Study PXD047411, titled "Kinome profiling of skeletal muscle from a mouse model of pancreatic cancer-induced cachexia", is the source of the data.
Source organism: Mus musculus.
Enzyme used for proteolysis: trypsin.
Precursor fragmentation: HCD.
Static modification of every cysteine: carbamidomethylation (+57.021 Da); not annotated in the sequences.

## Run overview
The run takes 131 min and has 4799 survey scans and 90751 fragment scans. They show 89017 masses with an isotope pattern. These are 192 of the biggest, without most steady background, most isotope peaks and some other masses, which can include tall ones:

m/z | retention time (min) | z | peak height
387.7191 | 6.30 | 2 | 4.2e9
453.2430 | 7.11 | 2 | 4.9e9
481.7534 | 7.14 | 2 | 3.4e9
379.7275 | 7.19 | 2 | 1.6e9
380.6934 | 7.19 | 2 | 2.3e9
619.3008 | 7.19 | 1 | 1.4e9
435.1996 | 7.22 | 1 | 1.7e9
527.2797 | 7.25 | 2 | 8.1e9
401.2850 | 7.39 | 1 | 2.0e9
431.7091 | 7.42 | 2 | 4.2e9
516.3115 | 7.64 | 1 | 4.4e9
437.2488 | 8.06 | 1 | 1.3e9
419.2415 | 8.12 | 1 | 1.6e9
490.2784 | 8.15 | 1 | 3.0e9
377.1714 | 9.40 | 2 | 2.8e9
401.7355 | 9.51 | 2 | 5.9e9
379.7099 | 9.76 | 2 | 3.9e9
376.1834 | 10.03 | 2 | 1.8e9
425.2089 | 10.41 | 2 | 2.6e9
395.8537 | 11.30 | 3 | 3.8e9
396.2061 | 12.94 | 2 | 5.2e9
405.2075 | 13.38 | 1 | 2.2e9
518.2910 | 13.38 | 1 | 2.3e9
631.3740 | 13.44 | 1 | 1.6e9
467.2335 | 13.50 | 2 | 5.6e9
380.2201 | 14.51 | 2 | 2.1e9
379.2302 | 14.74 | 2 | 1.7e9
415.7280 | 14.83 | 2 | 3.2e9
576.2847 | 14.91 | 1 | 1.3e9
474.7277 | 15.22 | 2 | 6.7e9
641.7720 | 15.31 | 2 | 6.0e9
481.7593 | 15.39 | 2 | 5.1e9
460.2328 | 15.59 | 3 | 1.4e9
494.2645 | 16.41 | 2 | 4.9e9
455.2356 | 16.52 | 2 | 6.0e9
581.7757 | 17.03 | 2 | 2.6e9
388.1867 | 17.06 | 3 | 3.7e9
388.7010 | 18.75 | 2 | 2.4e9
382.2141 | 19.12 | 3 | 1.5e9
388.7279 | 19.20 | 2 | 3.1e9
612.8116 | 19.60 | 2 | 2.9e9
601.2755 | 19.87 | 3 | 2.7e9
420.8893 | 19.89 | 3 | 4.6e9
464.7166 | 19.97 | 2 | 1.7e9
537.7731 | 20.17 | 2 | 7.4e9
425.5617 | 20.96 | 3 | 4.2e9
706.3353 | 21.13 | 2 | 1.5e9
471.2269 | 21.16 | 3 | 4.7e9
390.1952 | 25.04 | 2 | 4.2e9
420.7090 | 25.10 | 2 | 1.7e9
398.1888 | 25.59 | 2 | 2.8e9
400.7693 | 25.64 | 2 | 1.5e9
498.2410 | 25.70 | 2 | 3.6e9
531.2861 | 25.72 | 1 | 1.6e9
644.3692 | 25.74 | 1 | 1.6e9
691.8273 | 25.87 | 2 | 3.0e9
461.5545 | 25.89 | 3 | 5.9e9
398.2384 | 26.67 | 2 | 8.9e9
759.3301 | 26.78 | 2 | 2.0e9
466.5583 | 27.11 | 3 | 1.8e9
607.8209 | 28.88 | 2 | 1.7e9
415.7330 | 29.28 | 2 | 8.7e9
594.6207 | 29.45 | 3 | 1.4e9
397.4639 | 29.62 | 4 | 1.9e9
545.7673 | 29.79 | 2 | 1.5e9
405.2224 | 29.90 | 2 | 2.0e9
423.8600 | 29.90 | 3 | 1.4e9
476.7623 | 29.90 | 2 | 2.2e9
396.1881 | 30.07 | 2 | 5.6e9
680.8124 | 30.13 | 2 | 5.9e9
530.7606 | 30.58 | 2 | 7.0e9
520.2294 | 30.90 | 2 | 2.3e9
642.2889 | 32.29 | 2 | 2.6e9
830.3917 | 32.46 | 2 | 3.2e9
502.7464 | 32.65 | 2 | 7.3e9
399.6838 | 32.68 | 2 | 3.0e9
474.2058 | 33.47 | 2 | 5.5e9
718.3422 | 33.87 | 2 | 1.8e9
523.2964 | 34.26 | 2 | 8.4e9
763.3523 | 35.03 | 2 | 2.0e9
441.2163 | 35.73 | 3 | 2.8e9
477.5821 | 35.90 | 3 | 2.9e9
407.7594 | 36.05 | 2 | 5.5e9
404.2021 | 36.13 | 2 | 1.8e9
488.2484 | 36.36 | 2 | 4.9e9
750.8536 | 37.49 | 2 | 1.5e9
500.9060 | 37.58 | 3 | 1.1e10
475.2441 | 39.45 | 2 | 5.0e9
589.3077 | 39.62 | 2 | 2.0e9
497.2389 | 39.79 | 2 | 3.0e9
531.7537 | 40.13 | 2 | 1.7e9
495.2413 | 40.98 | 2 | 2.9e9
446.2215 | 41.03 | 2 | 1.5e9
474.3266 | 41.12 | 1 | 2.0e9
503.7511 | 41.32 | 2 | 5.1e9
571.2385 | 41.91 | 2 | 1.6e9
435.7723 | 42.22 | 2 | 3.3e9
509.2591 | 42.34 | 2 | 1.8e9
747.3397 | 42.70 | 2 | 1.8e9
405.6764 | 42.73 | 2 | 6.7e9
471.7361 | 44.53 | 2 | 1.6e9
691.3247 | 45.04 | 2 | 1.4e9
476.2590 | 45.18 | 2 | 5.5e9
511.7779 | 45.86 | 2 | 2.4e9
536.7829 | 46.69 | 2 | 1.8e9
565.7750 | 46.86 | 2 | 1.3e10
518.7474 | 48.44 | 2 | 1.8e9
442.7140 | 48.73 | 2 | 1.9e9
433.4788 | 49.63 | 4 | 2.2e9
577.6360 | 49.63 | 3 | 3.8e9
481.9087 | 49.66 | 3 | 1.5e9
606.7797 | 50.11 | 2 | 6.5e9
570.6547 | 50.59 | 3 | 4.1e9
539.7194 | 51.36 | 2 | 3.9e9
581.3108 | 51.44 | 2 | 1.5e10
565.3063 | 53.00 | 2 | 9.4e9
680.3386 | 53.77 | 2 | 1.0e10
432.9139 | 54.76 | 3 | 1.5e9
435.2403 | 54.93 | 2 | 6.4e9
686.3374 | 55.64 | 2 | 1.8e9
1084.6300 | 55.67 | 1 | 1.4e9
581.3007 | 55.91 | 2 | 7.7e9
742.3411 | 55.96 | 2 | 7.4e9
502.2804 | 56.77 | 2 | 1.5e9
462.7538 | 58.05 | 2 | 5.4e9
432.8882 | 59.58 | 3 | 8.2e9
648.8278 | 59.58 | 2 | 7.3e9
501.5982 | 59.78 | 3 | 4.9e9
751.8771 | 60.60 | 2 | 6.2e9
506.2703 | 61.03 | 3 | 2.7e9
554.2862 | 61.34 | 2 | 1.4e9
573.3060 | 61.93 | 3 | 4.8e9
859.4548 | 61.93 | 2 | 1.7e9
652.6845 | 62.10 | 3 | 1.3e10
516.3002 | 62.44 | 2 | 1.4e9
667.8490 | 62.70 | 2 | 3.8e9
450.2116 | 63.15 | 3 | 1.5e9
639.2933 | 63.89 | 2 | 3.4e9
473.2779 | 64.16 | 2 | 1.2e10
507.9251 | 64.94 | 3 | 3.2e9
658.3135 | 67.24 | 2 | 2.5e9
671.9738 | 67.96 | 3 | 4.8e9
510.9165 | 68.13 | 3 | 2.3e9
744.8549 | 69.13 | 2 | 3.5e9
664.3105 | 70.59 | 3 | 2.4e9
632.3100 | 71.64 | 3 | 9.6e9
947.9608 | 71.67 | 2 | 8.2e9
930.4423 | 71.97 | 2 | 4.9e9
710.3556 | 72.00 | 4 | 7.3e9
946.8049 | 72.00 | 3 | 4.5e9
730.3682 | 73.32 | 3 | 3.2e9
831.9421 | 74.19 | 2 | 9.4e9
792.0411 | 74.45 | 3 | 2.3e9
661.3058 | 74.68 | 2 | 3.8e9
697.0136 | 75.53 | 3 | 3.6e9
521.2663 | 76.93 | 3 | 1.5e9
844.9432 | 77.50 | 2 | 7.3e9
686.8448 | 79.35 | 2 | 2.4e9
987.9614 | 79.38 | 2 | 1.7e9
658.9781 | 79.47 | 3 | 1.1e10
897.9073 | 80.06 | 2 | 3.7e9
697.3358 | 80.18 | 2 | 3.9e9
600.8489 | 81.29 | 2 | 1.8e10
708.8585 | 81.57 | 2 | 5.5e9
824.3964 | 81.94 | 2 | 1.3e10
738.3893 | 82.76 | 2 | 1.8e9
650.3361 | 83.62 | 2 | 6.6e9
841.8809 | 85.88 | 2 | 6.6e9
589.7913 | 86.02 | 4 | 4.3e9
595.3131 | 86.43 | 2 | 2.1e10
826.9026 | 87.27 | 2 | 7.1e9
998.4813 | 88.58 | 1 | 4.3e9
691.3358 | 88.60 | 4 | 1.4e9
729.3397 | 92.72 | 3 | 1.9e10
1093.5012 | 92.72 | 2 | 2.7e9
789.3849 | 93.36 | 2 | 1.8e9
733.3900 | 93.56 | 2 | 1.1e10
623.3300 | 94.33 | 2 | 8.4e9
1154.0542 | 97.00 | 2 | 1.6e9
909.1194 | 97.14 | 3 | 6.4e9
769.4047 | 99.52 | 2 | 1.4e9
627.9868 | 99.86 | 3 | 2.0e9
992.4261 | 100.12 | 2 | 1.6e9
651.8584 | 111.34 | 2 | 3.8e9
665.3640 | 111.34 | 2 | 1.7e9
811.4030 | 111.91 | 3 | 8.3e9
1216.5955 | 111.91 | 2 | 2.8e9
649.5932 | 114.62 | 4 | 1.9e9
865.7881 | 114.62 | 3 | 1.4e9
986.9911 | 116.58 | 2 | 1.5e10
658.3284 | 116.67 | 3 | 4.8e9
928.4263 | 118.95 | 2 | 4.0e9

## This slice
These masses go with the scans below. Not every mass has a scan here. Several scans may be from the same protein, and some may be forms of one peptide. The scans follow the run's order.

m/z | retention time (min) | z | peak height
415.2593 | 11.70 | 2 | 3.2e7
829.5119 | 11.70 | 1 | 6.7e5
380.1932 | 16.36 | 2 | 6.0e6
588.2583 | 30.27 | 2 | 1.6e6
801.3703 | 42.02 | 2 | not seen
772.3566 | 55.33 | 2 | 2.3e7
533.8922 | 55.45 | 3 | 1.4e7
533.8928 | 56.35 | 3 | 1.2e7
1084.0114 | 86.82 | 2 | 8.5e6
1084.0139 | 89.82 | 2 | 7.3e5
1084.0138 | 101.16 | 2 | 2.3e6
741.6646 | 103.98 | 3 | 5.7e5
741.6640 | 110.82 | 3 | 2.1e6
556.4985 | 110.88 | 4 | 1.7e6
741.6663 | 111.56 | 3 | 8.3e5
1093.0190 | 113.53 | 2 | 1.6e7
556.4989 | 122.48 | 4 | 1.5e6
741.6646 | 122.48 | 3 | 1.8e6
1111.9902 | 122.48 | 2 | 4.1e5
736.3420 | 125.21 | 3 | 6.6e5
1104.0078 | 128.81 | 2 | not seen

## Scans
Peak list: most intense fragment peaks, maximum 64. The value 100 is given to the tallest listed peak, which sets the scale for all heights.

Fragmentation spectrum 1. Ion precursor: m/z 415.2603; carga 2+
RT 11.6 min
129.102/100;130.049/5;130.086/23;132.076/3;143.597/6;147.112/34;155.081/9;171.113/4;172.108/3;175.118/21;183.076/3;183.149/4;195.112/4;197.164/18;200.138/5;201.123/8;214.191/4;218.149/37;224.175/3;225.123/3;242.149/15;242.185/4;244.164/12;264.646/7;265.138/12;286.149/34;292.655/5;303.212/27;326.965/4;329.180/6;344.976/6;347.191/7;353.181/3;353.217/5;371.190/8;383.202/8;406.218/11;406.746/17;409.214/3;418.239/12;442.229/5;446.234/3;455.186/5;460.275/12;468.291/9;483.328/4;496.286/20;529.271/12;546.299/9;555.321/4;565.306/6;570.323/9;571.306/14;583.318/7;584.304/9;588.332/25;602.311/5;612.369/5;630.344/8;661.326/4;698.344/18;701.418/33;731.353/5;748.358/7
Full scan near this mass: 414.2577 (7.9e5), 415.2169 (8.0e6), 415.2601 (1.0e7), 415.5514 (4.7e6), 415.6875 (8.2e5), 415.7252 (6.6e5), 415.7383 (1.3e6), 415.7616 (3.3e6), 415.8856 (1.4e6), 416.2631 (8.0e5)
Top candidate: KIQLEAK [confident]
Peak identities: y1-H2O (129.102); y1-NH3 (130.086); y1 (147.112); y2-H2O (200.138); y2-NH3 (201.123); a2 (214.191); y2 (218.149); b2-H2O (224.175); b2 (242.185); y3-H2O (329.180); y3 (347.191); int(QLE-H2O) (353.181); b3-NH3 (353.217); int(QLE) (371.190); precursor-NH3(2+) (406.746); int(QLEA) (442.229); y4 (460.275); b4 (483.328); y5-H2O (570.323); y5-NH3 (571.306); y5 (588.332); b5 (612.369); y6 (701.418)

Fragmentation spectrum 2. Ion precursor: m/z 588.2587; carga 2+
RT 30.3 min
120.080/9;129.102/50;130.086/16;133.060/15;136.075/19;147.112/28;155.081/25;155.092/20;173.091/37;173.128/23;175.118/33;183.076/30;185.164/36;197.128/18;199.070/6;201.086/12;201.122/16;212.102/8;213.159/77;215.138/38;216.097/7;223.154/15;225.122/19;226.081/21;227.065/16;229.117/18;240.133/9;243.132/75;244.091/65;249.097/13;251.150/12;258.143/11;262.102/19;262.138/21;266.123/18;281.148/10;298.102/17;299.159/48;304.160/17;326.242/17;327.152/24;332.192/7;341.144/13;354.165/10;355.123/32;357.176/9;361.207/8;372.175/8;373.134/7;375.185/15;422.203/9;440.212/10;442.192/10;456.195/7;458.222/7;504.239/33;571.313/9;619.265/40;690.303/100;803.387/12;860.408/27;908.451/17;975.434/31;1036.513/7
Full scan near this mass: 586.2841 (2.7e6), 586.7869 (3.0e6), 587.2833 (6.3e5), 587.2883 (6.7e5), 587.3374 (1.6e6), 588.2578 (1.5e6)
Top candidate: EADGLADAEER [confident]
Peak identities: a2 (173.091); y1 (175.118); b2-H2O (183.076); b2 (201.086); int(ADG) (244.091); b3-H2O (298.102); y2 (304.160); b4-H2O (355.123); int(ADGL) (357.176); b4 (373.134); y4 (504.239); y5 (619.265); y6 (690.303); y7 (803.387); y8 (860.408); y9 (975.434)

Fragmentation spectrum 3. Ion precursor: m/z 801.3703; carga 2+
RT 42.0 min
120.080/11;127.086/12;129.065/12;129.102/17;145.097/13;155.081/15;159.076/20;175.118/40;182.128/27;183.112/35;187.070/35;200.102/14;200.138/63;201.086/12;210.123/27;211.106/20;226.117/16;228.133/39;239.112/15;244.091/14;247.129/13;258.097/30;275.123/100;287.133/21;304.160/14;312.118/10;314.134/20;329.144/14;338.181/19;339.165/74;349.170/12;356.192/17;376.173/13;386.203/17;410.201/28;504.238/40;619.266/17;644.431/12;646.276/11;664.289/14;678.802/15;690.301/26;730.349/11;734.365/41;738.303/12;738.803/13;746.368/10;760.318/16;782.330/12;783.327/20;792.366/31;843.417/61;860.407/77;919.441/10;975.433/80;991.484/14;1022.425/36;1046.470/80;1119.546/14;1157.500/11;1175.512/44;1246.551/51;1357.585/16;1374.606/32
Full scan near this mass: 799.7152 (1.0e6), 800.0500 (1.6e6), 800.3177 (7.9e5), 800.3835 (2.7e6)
Against scan 2, this peptide measures about 426.22 Da heavier. Shared peaks include scan 2's y1, y2, y4, y5, y6, y8 and y9.
Top candidate: QVQAEADGLADAEER [confident]
Peak identities: int(AD-CO) (159.076); y1 (175.118); int(AD) (187.070); int(QA) (200.102); a2 (200.138); int(AE) (201.086); b2-H2O (210.123); b2-NH3 (211.106); b2 (228.133); int(ADG) (244.091); y2-NH3 (287.133); y2 (304.160); int(QAE) (329.144); b3-H2O (338.181); b3-NH3 (339.165); b3 (356.192); b4-NH3 (410.201); y4 (504.238); y5 (619.266); y13-H2O(2+) (678.802); y6 (690.301); b8-NH3 (782.330); precursor-H2O(2+) (792.366); y8 (860.407); y9 (975.433); y10 (1046.470); y11-H2O (1157.500); y11 (1175.512); y12 (1246.551); y13-NH3 (1357.585); y13 (1374.606)

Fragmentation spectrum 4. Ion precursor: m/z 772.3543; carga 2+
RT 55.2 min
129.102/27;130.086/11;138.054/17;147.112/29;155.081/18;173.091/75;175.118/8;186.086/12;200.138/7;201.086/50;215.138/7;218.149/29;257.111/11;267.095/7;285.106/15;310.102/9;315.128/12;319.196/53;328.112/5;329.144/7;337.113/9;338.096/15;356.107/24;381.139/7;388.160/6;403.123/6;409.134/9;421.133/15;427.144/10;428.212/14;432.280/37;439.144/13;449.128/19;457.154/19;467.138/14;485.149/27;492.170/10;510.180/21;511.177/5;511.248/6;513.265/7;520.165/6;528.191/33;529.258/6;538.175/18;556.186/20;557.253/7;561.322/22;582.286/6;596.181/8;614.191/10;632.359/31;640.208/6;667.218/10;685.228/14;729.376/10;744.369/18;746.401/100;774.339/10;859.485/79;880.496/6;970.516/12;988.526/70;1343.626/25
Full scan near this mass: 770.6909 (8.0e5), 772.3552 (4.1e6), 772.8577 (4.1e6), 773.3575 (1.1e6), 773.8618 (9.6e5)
Top candidate: AED(-h2o)EEEINAELTAK [leaning] or AEDE(-h2o)EEINAELTAK [doubtful]
The site of the modification is ambiguous.
Peak identities for the first candidate: y1-H2O (129.102); y1-NH3 (130.086); y1 (147.112); a2 (173.091); int(NA) (186.086); y2-H2O (200.138); b2 (201.086); int(LT) (215.138); y2 (218.149); int(NAE) (315.128); y3 (319.196); int(ED(-h2o)E-H2O) (338.096); int(ED(-h2o)E) (356.107); b4-H2O (409.134); b4 (427.144); int(EINA) (428.212); y4 (432.280); int(ED(-h2o)EE) (485.149); a5 (528.191); b5-H2O (538.175); b5 (556.186); y5 (561.322); y6 (632.359); b6-H2O (667.218); b6 (685.228); y7-NH3 (729.376); y7 (746.401); y8 (859.485); y9-H2O (970.516); y9 (988.526); y12 (1343.626)

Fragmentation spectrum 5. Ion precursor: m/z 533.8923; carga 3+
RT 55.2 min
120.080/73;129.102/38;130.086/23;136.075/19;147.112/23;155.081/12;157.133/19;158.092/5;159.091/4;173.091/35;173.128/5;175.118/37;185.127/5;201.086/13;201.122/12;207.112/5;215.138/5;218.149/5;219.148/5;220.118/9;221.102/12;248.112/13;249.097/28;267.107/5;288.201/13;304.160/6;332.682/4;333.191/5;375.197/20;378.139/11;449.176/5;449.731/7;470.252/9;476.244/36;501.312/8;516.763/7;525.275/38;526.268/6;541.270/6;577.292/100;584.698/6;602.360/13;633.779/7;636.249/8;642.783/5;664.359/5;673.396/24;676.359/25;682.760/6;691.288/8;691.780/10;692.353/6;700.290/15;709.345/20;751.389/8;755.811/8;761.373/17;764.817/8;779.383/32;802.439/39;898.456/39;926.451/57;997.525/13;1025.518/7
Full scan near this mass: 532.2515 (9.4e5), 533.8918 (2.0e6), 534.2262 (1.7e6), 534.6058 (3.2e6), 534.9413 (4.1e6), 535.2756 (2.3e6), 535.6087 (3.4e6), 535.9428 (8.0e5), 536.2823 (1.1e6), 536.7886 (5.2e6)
Top candidate: AEDEEEINAELTAK plus a calcium ion in place of two protons (+37.947 Da), site not determined [tentative]
Peak identities: y1-H2O (129.102); y1-NH3 (130.086); y1 (147.112); a2 (173.091); b2 (201.086); y2-NH3 (201.122); y2 (218.149); y11-H2O(2+) (633.779); y11(2+) (642.783); y12-H2O(2+) (691.288); y12-NH3(2+) (691.780); y12(2+) (700.290); y13-H2O(2+) (755.811); y13(2+) (764.817)

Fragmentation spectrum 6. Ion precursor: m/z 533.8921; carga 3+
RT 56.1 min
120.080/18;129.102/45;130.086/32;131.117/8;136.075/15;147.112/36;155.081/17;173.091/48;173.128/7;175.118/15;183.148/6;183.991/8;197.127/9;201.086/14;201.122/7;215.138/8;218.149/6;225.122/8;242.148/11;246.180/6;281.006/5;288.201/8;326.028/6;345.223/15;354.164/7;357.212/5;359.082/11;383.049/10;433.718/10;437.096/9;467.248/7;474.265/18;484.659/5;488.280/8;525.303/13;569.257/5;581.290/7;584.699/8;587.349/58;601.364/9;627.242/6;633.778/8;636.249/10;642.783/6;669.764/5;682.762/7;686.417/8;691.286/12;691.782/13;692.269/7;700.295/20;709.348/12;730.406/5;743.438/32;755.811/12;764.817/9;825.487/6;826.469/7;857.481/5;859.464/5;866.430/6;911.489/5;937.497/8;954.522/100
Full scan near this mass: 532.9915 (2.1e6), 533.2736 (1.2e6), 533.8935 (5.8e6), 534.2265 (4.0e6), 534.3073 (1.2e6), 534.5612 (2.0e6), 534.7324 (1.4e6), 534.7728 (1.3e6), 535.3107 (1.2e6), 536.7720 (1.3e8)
Top candidate: AEDEEEINAELTAK plus a calcium ion in place of two protons (+37.947 Da), site not determined [tentative]
Peak identities: y1-H2O (129.102); y1-NH3 (130.086); y1 (147.112); a2 (173.091); b2 (201.086); y2-NH3 (201.122); y2 (218.149); y10-H2O(2+) (569.257); y11-H2O(2+) (633.778); y11(2+) (642.783); y12-H2O(2+) (691.286); y12-NH3(2+) (691.782); y12(2+) (700.295); y13-H2O(2+) (755.811); y13(2+) (764.817)

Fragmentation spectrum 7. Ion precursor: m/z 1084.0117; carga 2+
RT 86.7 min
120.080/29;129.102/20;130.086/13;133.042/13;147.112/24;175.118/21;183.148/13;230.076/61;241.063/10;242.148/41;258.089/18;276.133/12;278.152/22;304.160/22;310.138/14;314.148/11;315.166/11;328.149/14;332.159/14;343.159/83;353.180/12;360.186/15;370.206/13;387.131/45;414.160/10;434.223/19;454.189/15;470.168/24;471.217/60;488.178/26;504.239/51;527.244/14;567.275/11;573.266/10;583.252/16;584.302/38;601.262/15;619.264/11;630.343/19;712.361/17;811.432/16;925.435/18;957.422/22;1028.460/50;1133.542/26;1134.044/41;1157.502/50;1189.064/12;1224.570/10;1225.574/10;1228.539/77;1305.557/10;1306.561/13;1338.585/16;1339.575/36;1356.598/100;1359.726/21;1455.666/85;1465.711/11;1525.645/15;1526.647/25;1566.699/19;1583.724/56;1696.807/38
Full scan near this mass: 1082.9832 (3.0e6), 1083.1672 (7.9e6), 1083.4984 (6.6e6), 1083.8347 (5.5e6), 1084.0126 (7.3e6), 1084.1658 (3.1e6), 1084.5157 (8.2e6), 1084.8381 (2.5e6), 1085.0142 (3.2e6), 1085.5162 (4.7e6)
Compared with scan 3, this peptide measures about 565.28 Da heavier. Shared peaks include that scan's y1, y2, y4 and y5.
Top candidate: NDLQLQVQAEAD(-h2o)GLADAEER [tentative] or NDLQLQVQAEADGLAD(-h2o)AEER [doubtful]
The site of the modification is ambiguous.
Peak identities for the first candidate: y1 (175.118); b2 (230.076); int(LQ) (242.148); y2 (304.160); a3 (315.166); b3 (343.159); int(QLQ) (370.206); b4-NH3 (454.189); b4 (471.217); y4 (504.239); b5-NH3 (567.275); b5 (584.302); y5 (619.264); b6 (712.361); b7 (811.432); y9 (957.422); y10 (1028.460); y11 (1157.502); y12 (1228.539); y13-H2O (1338.585); y13-NH3 (1339.575); y13 (1356.598); y14 (1455.666); y15-NH3 (1566.699); y15 (1583.724); y16 (1696.807)

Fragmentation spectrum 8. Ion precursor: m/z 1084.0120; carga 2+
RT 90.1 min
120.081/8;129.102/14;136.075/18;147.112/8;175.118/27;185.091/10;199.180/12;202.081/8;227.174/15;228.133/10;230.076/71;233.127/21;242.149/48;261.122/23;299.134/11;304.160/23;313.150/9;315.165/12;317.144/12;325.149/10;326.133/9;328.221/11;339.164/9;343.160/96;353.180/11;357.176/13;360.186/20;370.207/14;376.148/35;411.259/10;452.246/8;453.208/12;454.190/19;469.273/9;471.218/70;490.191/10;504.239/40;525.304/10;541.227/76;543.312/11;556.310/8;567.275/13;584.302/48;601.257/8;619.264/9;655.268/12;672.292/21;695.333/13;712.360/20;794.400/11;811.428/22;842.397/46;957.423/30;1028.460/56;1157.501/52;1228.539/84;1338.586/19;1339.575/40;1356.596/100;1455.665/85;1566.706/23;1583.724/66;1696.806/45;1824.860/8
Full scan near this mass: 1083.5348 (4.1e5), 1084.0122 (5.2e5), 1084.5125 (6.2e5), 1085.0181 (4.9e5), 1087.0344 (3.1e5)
Compared with scan 3, this peptide measures about 565.28 Da heavier. Recurring here: scan 3's y1, y2 and y4.
Top candidate: NDLQLQVQAEADGLAD(-h2o)AEER [fairly confident]
Peak identities: y1 (175.118); a2 (202.081); int(QV) (228.133); b2 (230.076); int(LQ) (242.149); y2 (304.160); a3 (315.165); b3-H2O (325.149); b3-NH3 (326.133); int(GLAD(-h2o)) (339.164); b3 (343.160); int(LAD(-h2o)A) (353.180); int(DLQ) (357.176); int(QLQ) (370.207); b4-H2O (453.208); b4-NH3 (454.190); int(QLQV) (469.273); b4 (471.218); y4 (504.239); a5 (556.310); b5-NH3 (567.275); b5 (584.302); y5 (601.257); y6-NH3 (655.268); y6 (672.292); b6-NH3 (695.333); b6 (712.360); b7-NH3 (794.400); b7 (811.428); y8 (842.397); y9 (957.423); y10 (1028.460); y11 (1157.501); y12 (1228.539); y13-H2O (1338.586); y13-NH3 (1339.575); y13 (1356.596); y14 (1455.665); y15-NH3 (1566.706); y15 (1583.724); y16 (1696.806); y17 (1824.860)

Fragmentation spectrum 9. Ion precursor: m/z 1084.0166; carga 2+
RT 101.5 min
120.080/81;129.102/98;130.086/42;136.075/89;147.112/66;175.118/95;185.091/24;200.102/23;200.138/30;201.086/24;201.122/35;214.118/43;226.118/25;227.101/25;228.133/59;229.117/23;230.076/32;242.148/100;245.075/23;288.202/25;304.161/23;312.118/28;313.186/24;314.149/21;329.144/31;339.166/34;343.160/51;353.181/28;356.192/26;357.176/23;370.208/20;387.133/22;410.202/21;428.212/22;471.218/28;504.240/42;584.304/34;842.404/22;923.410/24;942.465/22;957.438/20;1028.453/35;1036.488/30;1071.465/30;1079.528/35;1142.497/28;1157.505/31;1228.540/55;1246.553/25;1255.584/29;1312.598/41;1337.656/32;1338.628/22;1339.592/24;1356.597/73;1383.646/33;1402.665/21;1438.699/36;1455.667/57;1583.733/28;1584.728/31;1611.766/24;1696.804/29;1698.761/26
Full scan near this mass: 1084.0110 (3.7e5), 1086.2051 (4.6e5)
Same precursor as scan 8, but 11 min later. Shared peaks include that scan's y8, y10, y11, y12, y13, y14, y15 and y16.
Top candidate: NDLQLQVQAEADGLAD(-h2o)AEER [leaning]
Peak identities: y1 (175.118); b2 (230.076); int(GLA) (242.148); y2 (304.161); int(QAE) (329.144); int(GLAD(-h2o)) (339.166); b3 (343.160); int(LAD(-h2o)A) (353.181); int(QVQ) (356.192); int(DLQ) (357.176); int(QLQ) (370.208); int(VQAE) (428.212); b4 (471.218); y4 (504.240); b5 (584.304); y8 (842.404); y10 (1028.453); y11 (1157.505); y12 (1228.540); y13 (1356.597); y14 (1455.667); y15 (1583.733); y15 isotope (1584.728); y16 (1696.804)

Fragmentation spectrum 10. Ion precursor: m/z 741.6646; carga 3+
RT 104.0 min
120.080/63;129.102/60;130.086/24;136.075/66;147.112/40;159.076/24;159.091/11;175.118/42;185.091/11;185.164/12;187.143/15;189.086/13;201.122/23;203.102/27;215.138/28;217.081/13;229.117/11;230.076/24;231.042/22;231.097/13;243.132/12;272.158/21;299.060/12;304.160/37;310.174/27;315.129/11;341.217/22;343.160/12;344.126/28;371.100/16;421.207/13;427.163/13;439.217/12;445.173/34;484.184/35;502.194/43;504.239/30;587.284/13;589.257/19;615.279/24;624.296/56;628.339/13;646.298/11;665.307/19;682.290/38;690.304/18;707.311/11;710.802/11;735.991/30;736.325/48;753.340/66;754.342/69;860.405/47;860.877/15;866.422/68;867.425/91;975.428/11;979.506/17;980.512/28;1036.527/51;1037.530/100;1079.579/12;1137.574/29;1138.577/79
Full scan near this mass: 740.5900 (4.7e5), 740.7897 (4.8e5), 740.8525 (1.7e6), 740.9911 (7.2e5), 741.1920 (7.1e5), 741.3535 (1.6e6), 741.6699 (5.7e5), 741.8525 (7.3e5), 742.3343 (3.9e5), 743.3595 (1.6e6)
Top candidate: NDLQLQVQAEADGLADAEER and a calcium ion in place of two protons (+37.947 Da), position not fixed by the fragments [tentative]
Peak identities: y1 (175.118); b2 (230.076); y2 (304.160); b3 (343.160); y4 (504.239); y18(3+) (665.307); y6 (690.304); precursor-NH3(3+) (735.991); precursor-NH3(3+) isotope (736.325); y8 (860.405); y9 (975.428)

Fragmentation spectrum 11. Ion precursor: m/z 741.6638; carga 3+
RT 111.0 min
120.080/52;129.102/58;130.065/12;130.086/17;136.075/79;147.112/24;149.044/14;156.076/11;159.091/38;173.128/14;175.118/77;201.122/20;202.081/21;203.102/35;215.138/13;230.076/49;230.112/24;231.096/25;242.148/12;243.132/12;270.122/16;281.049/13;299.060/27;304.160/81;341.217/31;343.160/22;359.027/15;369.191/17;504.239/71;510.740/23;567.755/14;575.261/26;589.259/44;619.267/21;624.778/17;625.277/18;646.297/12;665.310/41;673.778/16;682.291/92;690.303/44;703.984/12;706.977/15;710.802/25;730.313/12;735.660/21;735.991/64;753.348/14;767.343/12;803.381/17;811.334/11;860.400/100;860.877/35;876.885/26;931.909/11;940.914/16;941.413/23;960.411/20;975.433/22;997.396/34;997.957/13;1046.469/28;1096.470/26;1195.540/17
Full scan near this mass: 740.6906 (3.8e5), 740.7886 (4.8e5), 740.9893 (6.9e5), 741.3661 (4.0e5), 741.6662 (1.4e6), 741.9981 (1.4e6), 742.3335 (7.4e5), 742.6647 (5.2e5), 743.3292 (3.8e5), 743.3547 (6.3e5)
Compared with scan 8, this peptide measures about 55.96 Da heavier. The peaks in common include scan 8's b2, b3, y1, y2 and y4.
Top candidate: NDLQLQVQAEADGLADAEER + a calcium ion in place of two protons (+37.947 Da) (site open) [fairly confident]
Peak identities: y1 (175.118); a2 (202.081); b2 (230.076); int(GLA) (242.148); y2 (304.160); int(LQV) (341.217); b3 (343.160); y4 (504.239); y5 (619.267); y18(3+) (665.310); y6 (690.303); precursor-H2O(3+) (735.660); precursor-NH3(3+) (735.991); y7 (803.381); y15-H2O(2+) (811.334); y8 (860.400); y16(2+) (876.885); y17-H2O(2+) (931.909); y17(2+) (940.914); y17(2+) isotope (941.413); y9 (975.433); y10 (1046.469)

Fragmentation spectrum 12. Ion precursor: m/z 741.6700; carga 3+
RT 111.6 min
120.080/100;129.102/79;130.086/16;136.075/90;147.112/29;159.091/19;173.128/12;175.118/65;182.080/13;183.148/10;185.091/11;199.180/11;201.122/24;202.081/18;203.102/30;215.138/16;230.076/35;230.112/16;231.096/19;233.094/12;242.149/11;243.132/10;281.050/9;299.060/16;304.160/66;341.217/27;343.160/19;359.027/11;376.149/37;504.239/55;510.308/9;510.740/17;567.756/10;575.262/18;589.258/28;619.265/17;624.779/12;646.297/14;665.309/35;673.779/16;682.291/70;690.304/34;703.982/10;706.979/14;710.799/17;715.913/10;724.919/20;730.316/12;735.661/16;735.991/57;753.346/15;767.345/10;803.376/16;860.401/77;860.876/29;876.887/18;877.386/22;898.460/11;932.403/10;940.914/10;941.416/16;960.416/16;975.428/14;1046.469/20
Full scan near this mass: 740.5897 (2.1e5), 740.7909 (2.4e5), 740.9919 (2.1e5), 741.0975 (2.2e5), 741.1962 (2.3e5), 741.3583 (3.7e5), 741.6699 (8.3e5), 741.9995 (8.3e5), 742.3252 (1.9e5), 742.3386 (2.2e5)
Same precursor as scan 11. A modification may sit on another residue here, which would move the fragments between the two sites. The peaks in common include that scan's y5, y6, y8, y9, y10, y16(2+), y17(2+) and y18(3+).
Top candidate: NDLQLQVQAEADGLADAEER with a potassium ion in place of a proton (+37.956 Da); the site is not settled [fairly confident]
Peak identities: y1 (175.118); a2 (202.081); b2 (230.076); int(GLA) (242.149); y2 (304.160); int(LQV) (341.217); b3 (343.160); y4 (504.239); y5 (619.265); y18(3+) (665.309); y6 (690.304); precursor-H2O(3+) (735.661); precursor-NH3(3+) (735.991); y8 (860.401); y16(2+) (876.887); y16(2+) isotope (877.386); y17-NH3(2+) (932.403); y17(2+) (940.914); y17(2+) isotope (941.416); y9 (975.428); y10 (1046.469)

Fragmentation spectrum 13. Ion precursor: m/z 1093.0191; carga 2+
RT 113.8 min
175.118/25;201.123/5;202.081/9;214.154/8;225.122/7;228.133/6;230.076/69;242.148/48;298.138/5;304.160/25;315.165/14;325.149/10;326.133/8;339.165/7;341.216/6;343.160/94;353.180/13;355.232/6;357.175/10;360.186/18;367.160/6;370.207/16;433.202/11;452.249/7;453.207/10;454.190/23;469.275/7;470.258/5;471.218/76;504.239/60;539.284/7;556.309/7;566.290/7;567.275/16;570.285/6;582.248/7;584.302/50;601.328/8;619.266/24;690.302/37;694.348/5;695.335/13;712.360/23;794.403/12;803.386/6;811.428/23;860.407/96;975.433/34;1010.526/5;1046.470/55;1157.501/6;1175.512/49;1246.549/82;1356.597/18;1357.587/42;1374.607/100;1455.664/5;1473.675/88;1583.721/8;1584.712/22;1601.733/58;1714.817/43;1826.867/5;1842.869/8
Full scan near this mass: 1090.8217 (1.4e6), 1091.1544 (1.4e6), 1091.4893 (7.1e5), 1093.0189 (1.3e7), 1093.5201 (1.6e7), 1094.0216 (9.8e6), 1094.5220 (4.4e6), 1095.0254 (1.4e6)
Compared with scan 8, the neutral mass is about 18.01 Da heavier. Recurring here: that scan's b3, b4, b5, b6, b7, y1, y2 and y4. Shifted by that mass: scan 8's y5 to 619.266, y6 to 690.302, y8 to 860.407, y9 to 975.433, y10 to 1046.470.
Top candidate: NDLQLQVQAEADGLADAEER [confident]
Peak identities: y1 (175.118); a2 (202.081); int(LQ-CO) (214.154); int(QV) (228.133); b2 (230.076); int(LQ) (242.148); y2 (304.160); a3 (315.165); b3-H2O (325.149); b3-NH3 (326.133); int(LQV) (341.216); b3 (343.160); int(LQL) (355.232); int(DLQ) (357.175); int(QLQ) (370.207); y3 (433.202); b4-H2O (453.207); b4-NH3 (454.190); int(QLQV) (469.275); int(DLQL) (470.258); b4 (471.218); y4 (504.239); a5 (556.309); b5-H2O (566.290); b5-NH3 (567.275); b5 (584.302); y5 (619.266); y6 (690.302); b6-H2O (694.348); b6-NH3 (695.335); b6 (712.360); b7-NH3 (794.403); y7 (803.386); b7 (811.428); y8 (860.407); y9 (975.433); b9 (1010.526); y10 (1046.470); y11-H2O (1157.501); y11 (1175.512); y12 (1246.549); y13-H2O (1356.597); y13-NH3 (1357.587); y13 (1374.607); y14-H2O (1455.664); y14 (1473.675); y15-H2O (1583.721); y15-NH3 (1584.712); y15 (1601.733); y16 (1714.817); y17 (1842.869)

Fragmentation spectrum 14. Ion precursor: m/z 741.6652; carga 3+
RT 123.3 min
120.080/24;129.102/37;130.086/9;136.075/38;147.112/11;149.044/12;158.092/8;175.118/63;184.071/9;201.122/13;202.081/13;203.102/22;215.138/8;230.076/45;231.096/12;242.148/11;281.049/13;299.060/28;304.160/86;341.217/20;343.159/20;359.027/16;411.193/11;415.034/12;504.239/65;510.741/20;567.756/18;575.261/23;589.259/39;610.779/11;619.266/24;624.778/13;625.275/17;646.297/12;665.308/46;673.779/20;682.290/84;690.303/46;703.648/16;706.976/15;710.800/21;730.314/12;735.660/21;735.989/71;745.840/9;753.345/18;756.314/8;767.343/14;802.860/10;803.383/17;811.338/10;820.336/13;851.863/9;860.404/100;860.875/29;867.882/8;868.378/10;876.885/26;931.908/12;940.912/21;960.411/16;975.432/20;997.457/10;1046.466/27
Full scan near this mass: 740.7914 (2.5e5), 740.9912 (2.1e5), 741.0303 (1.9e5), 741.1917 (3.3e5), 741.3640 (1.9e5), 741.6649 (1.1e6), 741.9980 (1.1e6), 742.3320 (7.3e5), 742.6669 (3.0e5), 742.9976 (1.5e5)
Same precursor as scan 12, but 12 min later. Recurring here: that scan's y5, y6, y8, y9, y10, y16(2+), y17(2+) and y18(3+).
Top candidate: NDLQLQVQAEADGLADAEER with a potassium ion in place of a proton (+37.956 Da) (unlocalised) [fairly confident]
Peak identities: y1-NH3 (158.092); y1 (175.118); a2 (202.081); b2 (230.076); int(LQ) (242.148); y2 (304.160); int(LQV) (341.217); b3 (343.159); y4 (504.239); y5 (619.266); y18(3+) (665.308); y6 (690.303); y19(3+) (703.648); precursor-H2O(3+) (735.660); precursor-NH3(3+) (735.989); y14(2+) (756.314); y7 (803.383); y15-H2O(2+) (811.338); y15(2+) (820.336); y8 (860.404); y16-H2O(2+) (867.882); y16-NH3(2+) (868.378); y16(2+) (876.885); y17-H2O(2+) (931.908); y17(2+) (940.912); y9 (975.432); y18(2+) (997.457); y10 (1046.466)

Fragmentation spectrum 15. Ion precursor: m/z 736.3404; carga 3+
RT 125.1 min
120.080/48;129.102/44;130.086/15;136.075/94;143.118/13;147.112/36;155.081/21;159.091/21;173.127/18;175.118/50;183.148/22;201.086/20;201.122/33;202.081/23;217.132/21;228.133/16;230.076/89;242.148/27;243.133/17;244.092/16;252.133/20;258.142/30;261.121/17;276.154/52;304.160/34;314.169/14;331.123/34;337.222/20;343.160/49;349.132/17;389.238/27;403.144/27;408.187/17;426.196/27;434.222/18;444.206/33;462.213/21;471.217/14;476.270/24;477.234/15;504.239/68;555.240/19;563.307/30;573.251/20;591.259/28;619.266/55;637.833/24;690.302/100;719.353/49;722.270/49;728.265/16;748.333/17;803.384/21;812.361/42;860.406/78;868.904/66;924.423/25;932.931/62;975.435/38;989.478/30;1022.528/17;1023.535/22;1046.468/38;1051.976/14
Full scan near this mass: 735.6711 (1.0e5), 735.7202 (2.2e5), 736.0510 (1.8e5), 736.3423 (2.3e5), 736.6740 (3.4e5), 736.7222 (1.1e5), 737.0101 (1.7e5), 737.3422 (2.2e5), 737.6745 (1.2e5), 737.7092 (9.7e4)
Against scan 13, this peptide measures about 21.98 Da heavier. Shared peaks include that scan's y2, y4, y5, y6, y7, y8, y9 and y10.
Top candidate: NDLQLQVQAEADGLADAEER plus a sodium ion in place of a proton (+21.982 Da), site not determined [fairly confident]
Peak identities: y1 (175.118); int(AE) (201.086); a2 (202.081); int(QV) (228.133); b2 (230.076); int(LQ) (242.148); int(ADG) (244.092); y2 (304.160); b3 (343.160); b4 (471.217); y4 (504.239); y5 (619.266); y6 (690.302); y14(2+) (748.333); y7 (803.384); y15(2+) (812.361); y8 (860.406); y16(2+) (868.904); y17-NH3(2+) (924.423); y17(2+) (932.931); y9 (975.435); y18(2+) (989.478); y10 (1046.468)

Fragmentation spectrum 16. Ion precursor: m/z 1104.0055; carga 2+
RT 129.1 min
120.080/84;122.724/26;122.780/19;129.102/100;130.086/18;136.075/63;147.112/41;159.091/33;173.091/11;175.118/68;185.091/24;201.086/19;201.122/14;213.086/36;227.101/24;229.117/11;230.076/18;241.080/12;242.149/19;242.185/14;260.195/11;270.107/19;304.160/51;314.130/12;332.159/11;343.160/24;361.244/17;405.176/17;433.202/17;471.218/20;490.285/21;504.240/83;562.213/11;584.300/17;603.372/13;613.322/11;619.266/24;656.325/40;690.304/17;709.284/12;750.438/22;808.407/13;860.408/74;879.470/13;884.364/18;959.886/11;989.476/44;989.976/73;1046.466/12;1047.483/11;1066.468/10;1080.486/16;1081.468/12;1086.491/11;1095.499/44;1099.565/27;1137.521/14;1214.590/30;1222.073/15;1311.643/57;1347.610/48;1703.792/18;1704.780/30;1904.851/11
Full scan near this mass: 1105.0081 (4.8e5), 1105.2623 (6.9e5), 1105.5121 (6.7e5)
The same neutral mass as scan 15, in a different charge state, but 4 min later. Recurring here: scan 15's y1, y2, y4, y5, y6, y8, y10 and y18(2+).
Top candidate: NDLQLQVQAEADGLADAEER and a sodium ion in place of a proton (+21.982 Da), position not fixed by the fragments [fairly confident]
Peak identities: y1 (175.118); b2 (230.076); int(GLA) (242.149); y2 (304.160); b3 (343.160); y3 (433.202); b4 (471.218); y4 (504.240); b5 (584.300); y5 (619.266); y6 (690.304); y8 (860.408); y18(2+) (989.476); y18(2+) isotope (989.976); y10 (1046.466); precursor-NH3(2+) (1095.499); b12 (1347.610); b16 (1703.792)

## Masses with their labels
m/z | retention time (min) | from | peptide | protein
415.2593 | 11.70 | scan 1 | KIQLEAK | Myh4 (or a close relative)
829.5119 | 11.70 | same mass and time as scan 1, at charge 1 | KIQLEAK | Myh4 (or a close relative)
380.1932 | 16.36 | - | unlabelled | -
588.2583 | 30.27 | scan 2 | EADGLADAEER | Myh4
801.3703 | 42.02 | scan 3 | QVQAEADGLADAEER | Myh4
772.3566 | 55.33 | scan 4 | AED(-h2o)EEEINAELTAK (site uncertain) | Myh4 (or a close relative)
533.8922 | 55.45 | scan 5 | AEDEEEINAELTAK plus a calcium ion in place of two protons (+37.947 Da), site not determined (only a guess) | Myh4 (or a close relative), if the peptide is right
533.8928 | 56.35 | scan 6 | AEDEEEINAELTAK with a calcium ion in place of two protons (+37.947 Da); the site is not settled (only a guess) | Myh4 (or a close relative), if the peptide is right
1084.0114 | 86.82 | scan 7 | NDLQLQVQAEAD(-h2o)GLADAEER (site uncertain) | Myh4
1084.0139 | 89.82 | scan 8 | NDLQLQVQAEADGLAD(-h2o)AEER | Myh4
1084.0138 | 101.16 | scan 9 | NDLQLQVQAEADGLAD(-h2o)AEER (uncertain) | Myh4, if the peptide is right
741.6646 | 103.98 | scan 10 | NDLQLQVQAEADGLADAEER + a calcium ion in place of two protons (+37.947 Da) (site open) (only a guess) | Myh4, if the peptide is right
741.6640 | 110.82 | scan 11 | NDLQLQVQAEADGLADAEER with a calcium ion in place of two protons (+37.947 Da) (unlocalised) | Myh4
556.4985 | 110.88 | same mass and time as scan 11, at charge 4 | NDLQLQVQAEADGLADAEER with a calcium ion in place of two protons (+37.947 Da); the site is not settled | Myh4
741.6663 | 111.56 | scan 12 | NDLQLQVQAEADGLADAEER with a potassium ion in place of a proton (+37.956 Da); the site is not settled | Myh4
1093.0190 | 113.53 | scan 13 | NDLQLQVQAEADGLADAEER | Myh4
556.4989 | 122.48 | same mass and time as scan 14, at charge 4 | NDLQLQVQAEADGLADAEER and a potassium ion in place of a proton (+37.956 Da), position not fixed by the fragments | Myh4
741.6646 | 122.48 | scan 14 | NDLQLQVQAEADGLADAEER and a potassium ion in place of a proton (+37.956 Da), position not fixed by the fragments | Myh4
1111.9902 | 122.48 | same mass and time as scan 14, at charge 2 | NDLQLQVQAEADGLADAEER with a potassium ion in place of a proton (+37.956 Da); the site is not settled | Myh4
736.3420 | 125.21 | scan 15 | NDLQLQVQAEADGLADAEER, carrying a sodium ion in place of a proton (+21.982 Da) at an undetermined site | Myh4
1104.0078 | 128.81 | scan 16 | NDLQLQVQAEADGLADAEER + a sodium ion in place of a proton (+21.982 Da) (site open) | Myh4

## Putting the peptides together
- Scans 1, 2, 3, 4, 7, 8, 11, 12, 13, 14, 15 and 16: 5 peptides of Myosin-4 (Myh4, Q5SX39). These scans cover residues 889-908, 916-922 and 930-943 of its 1939 residues. 2 of the peptides could also come from a close relative. Scans 5, 6, 9 and 10 may belong here too.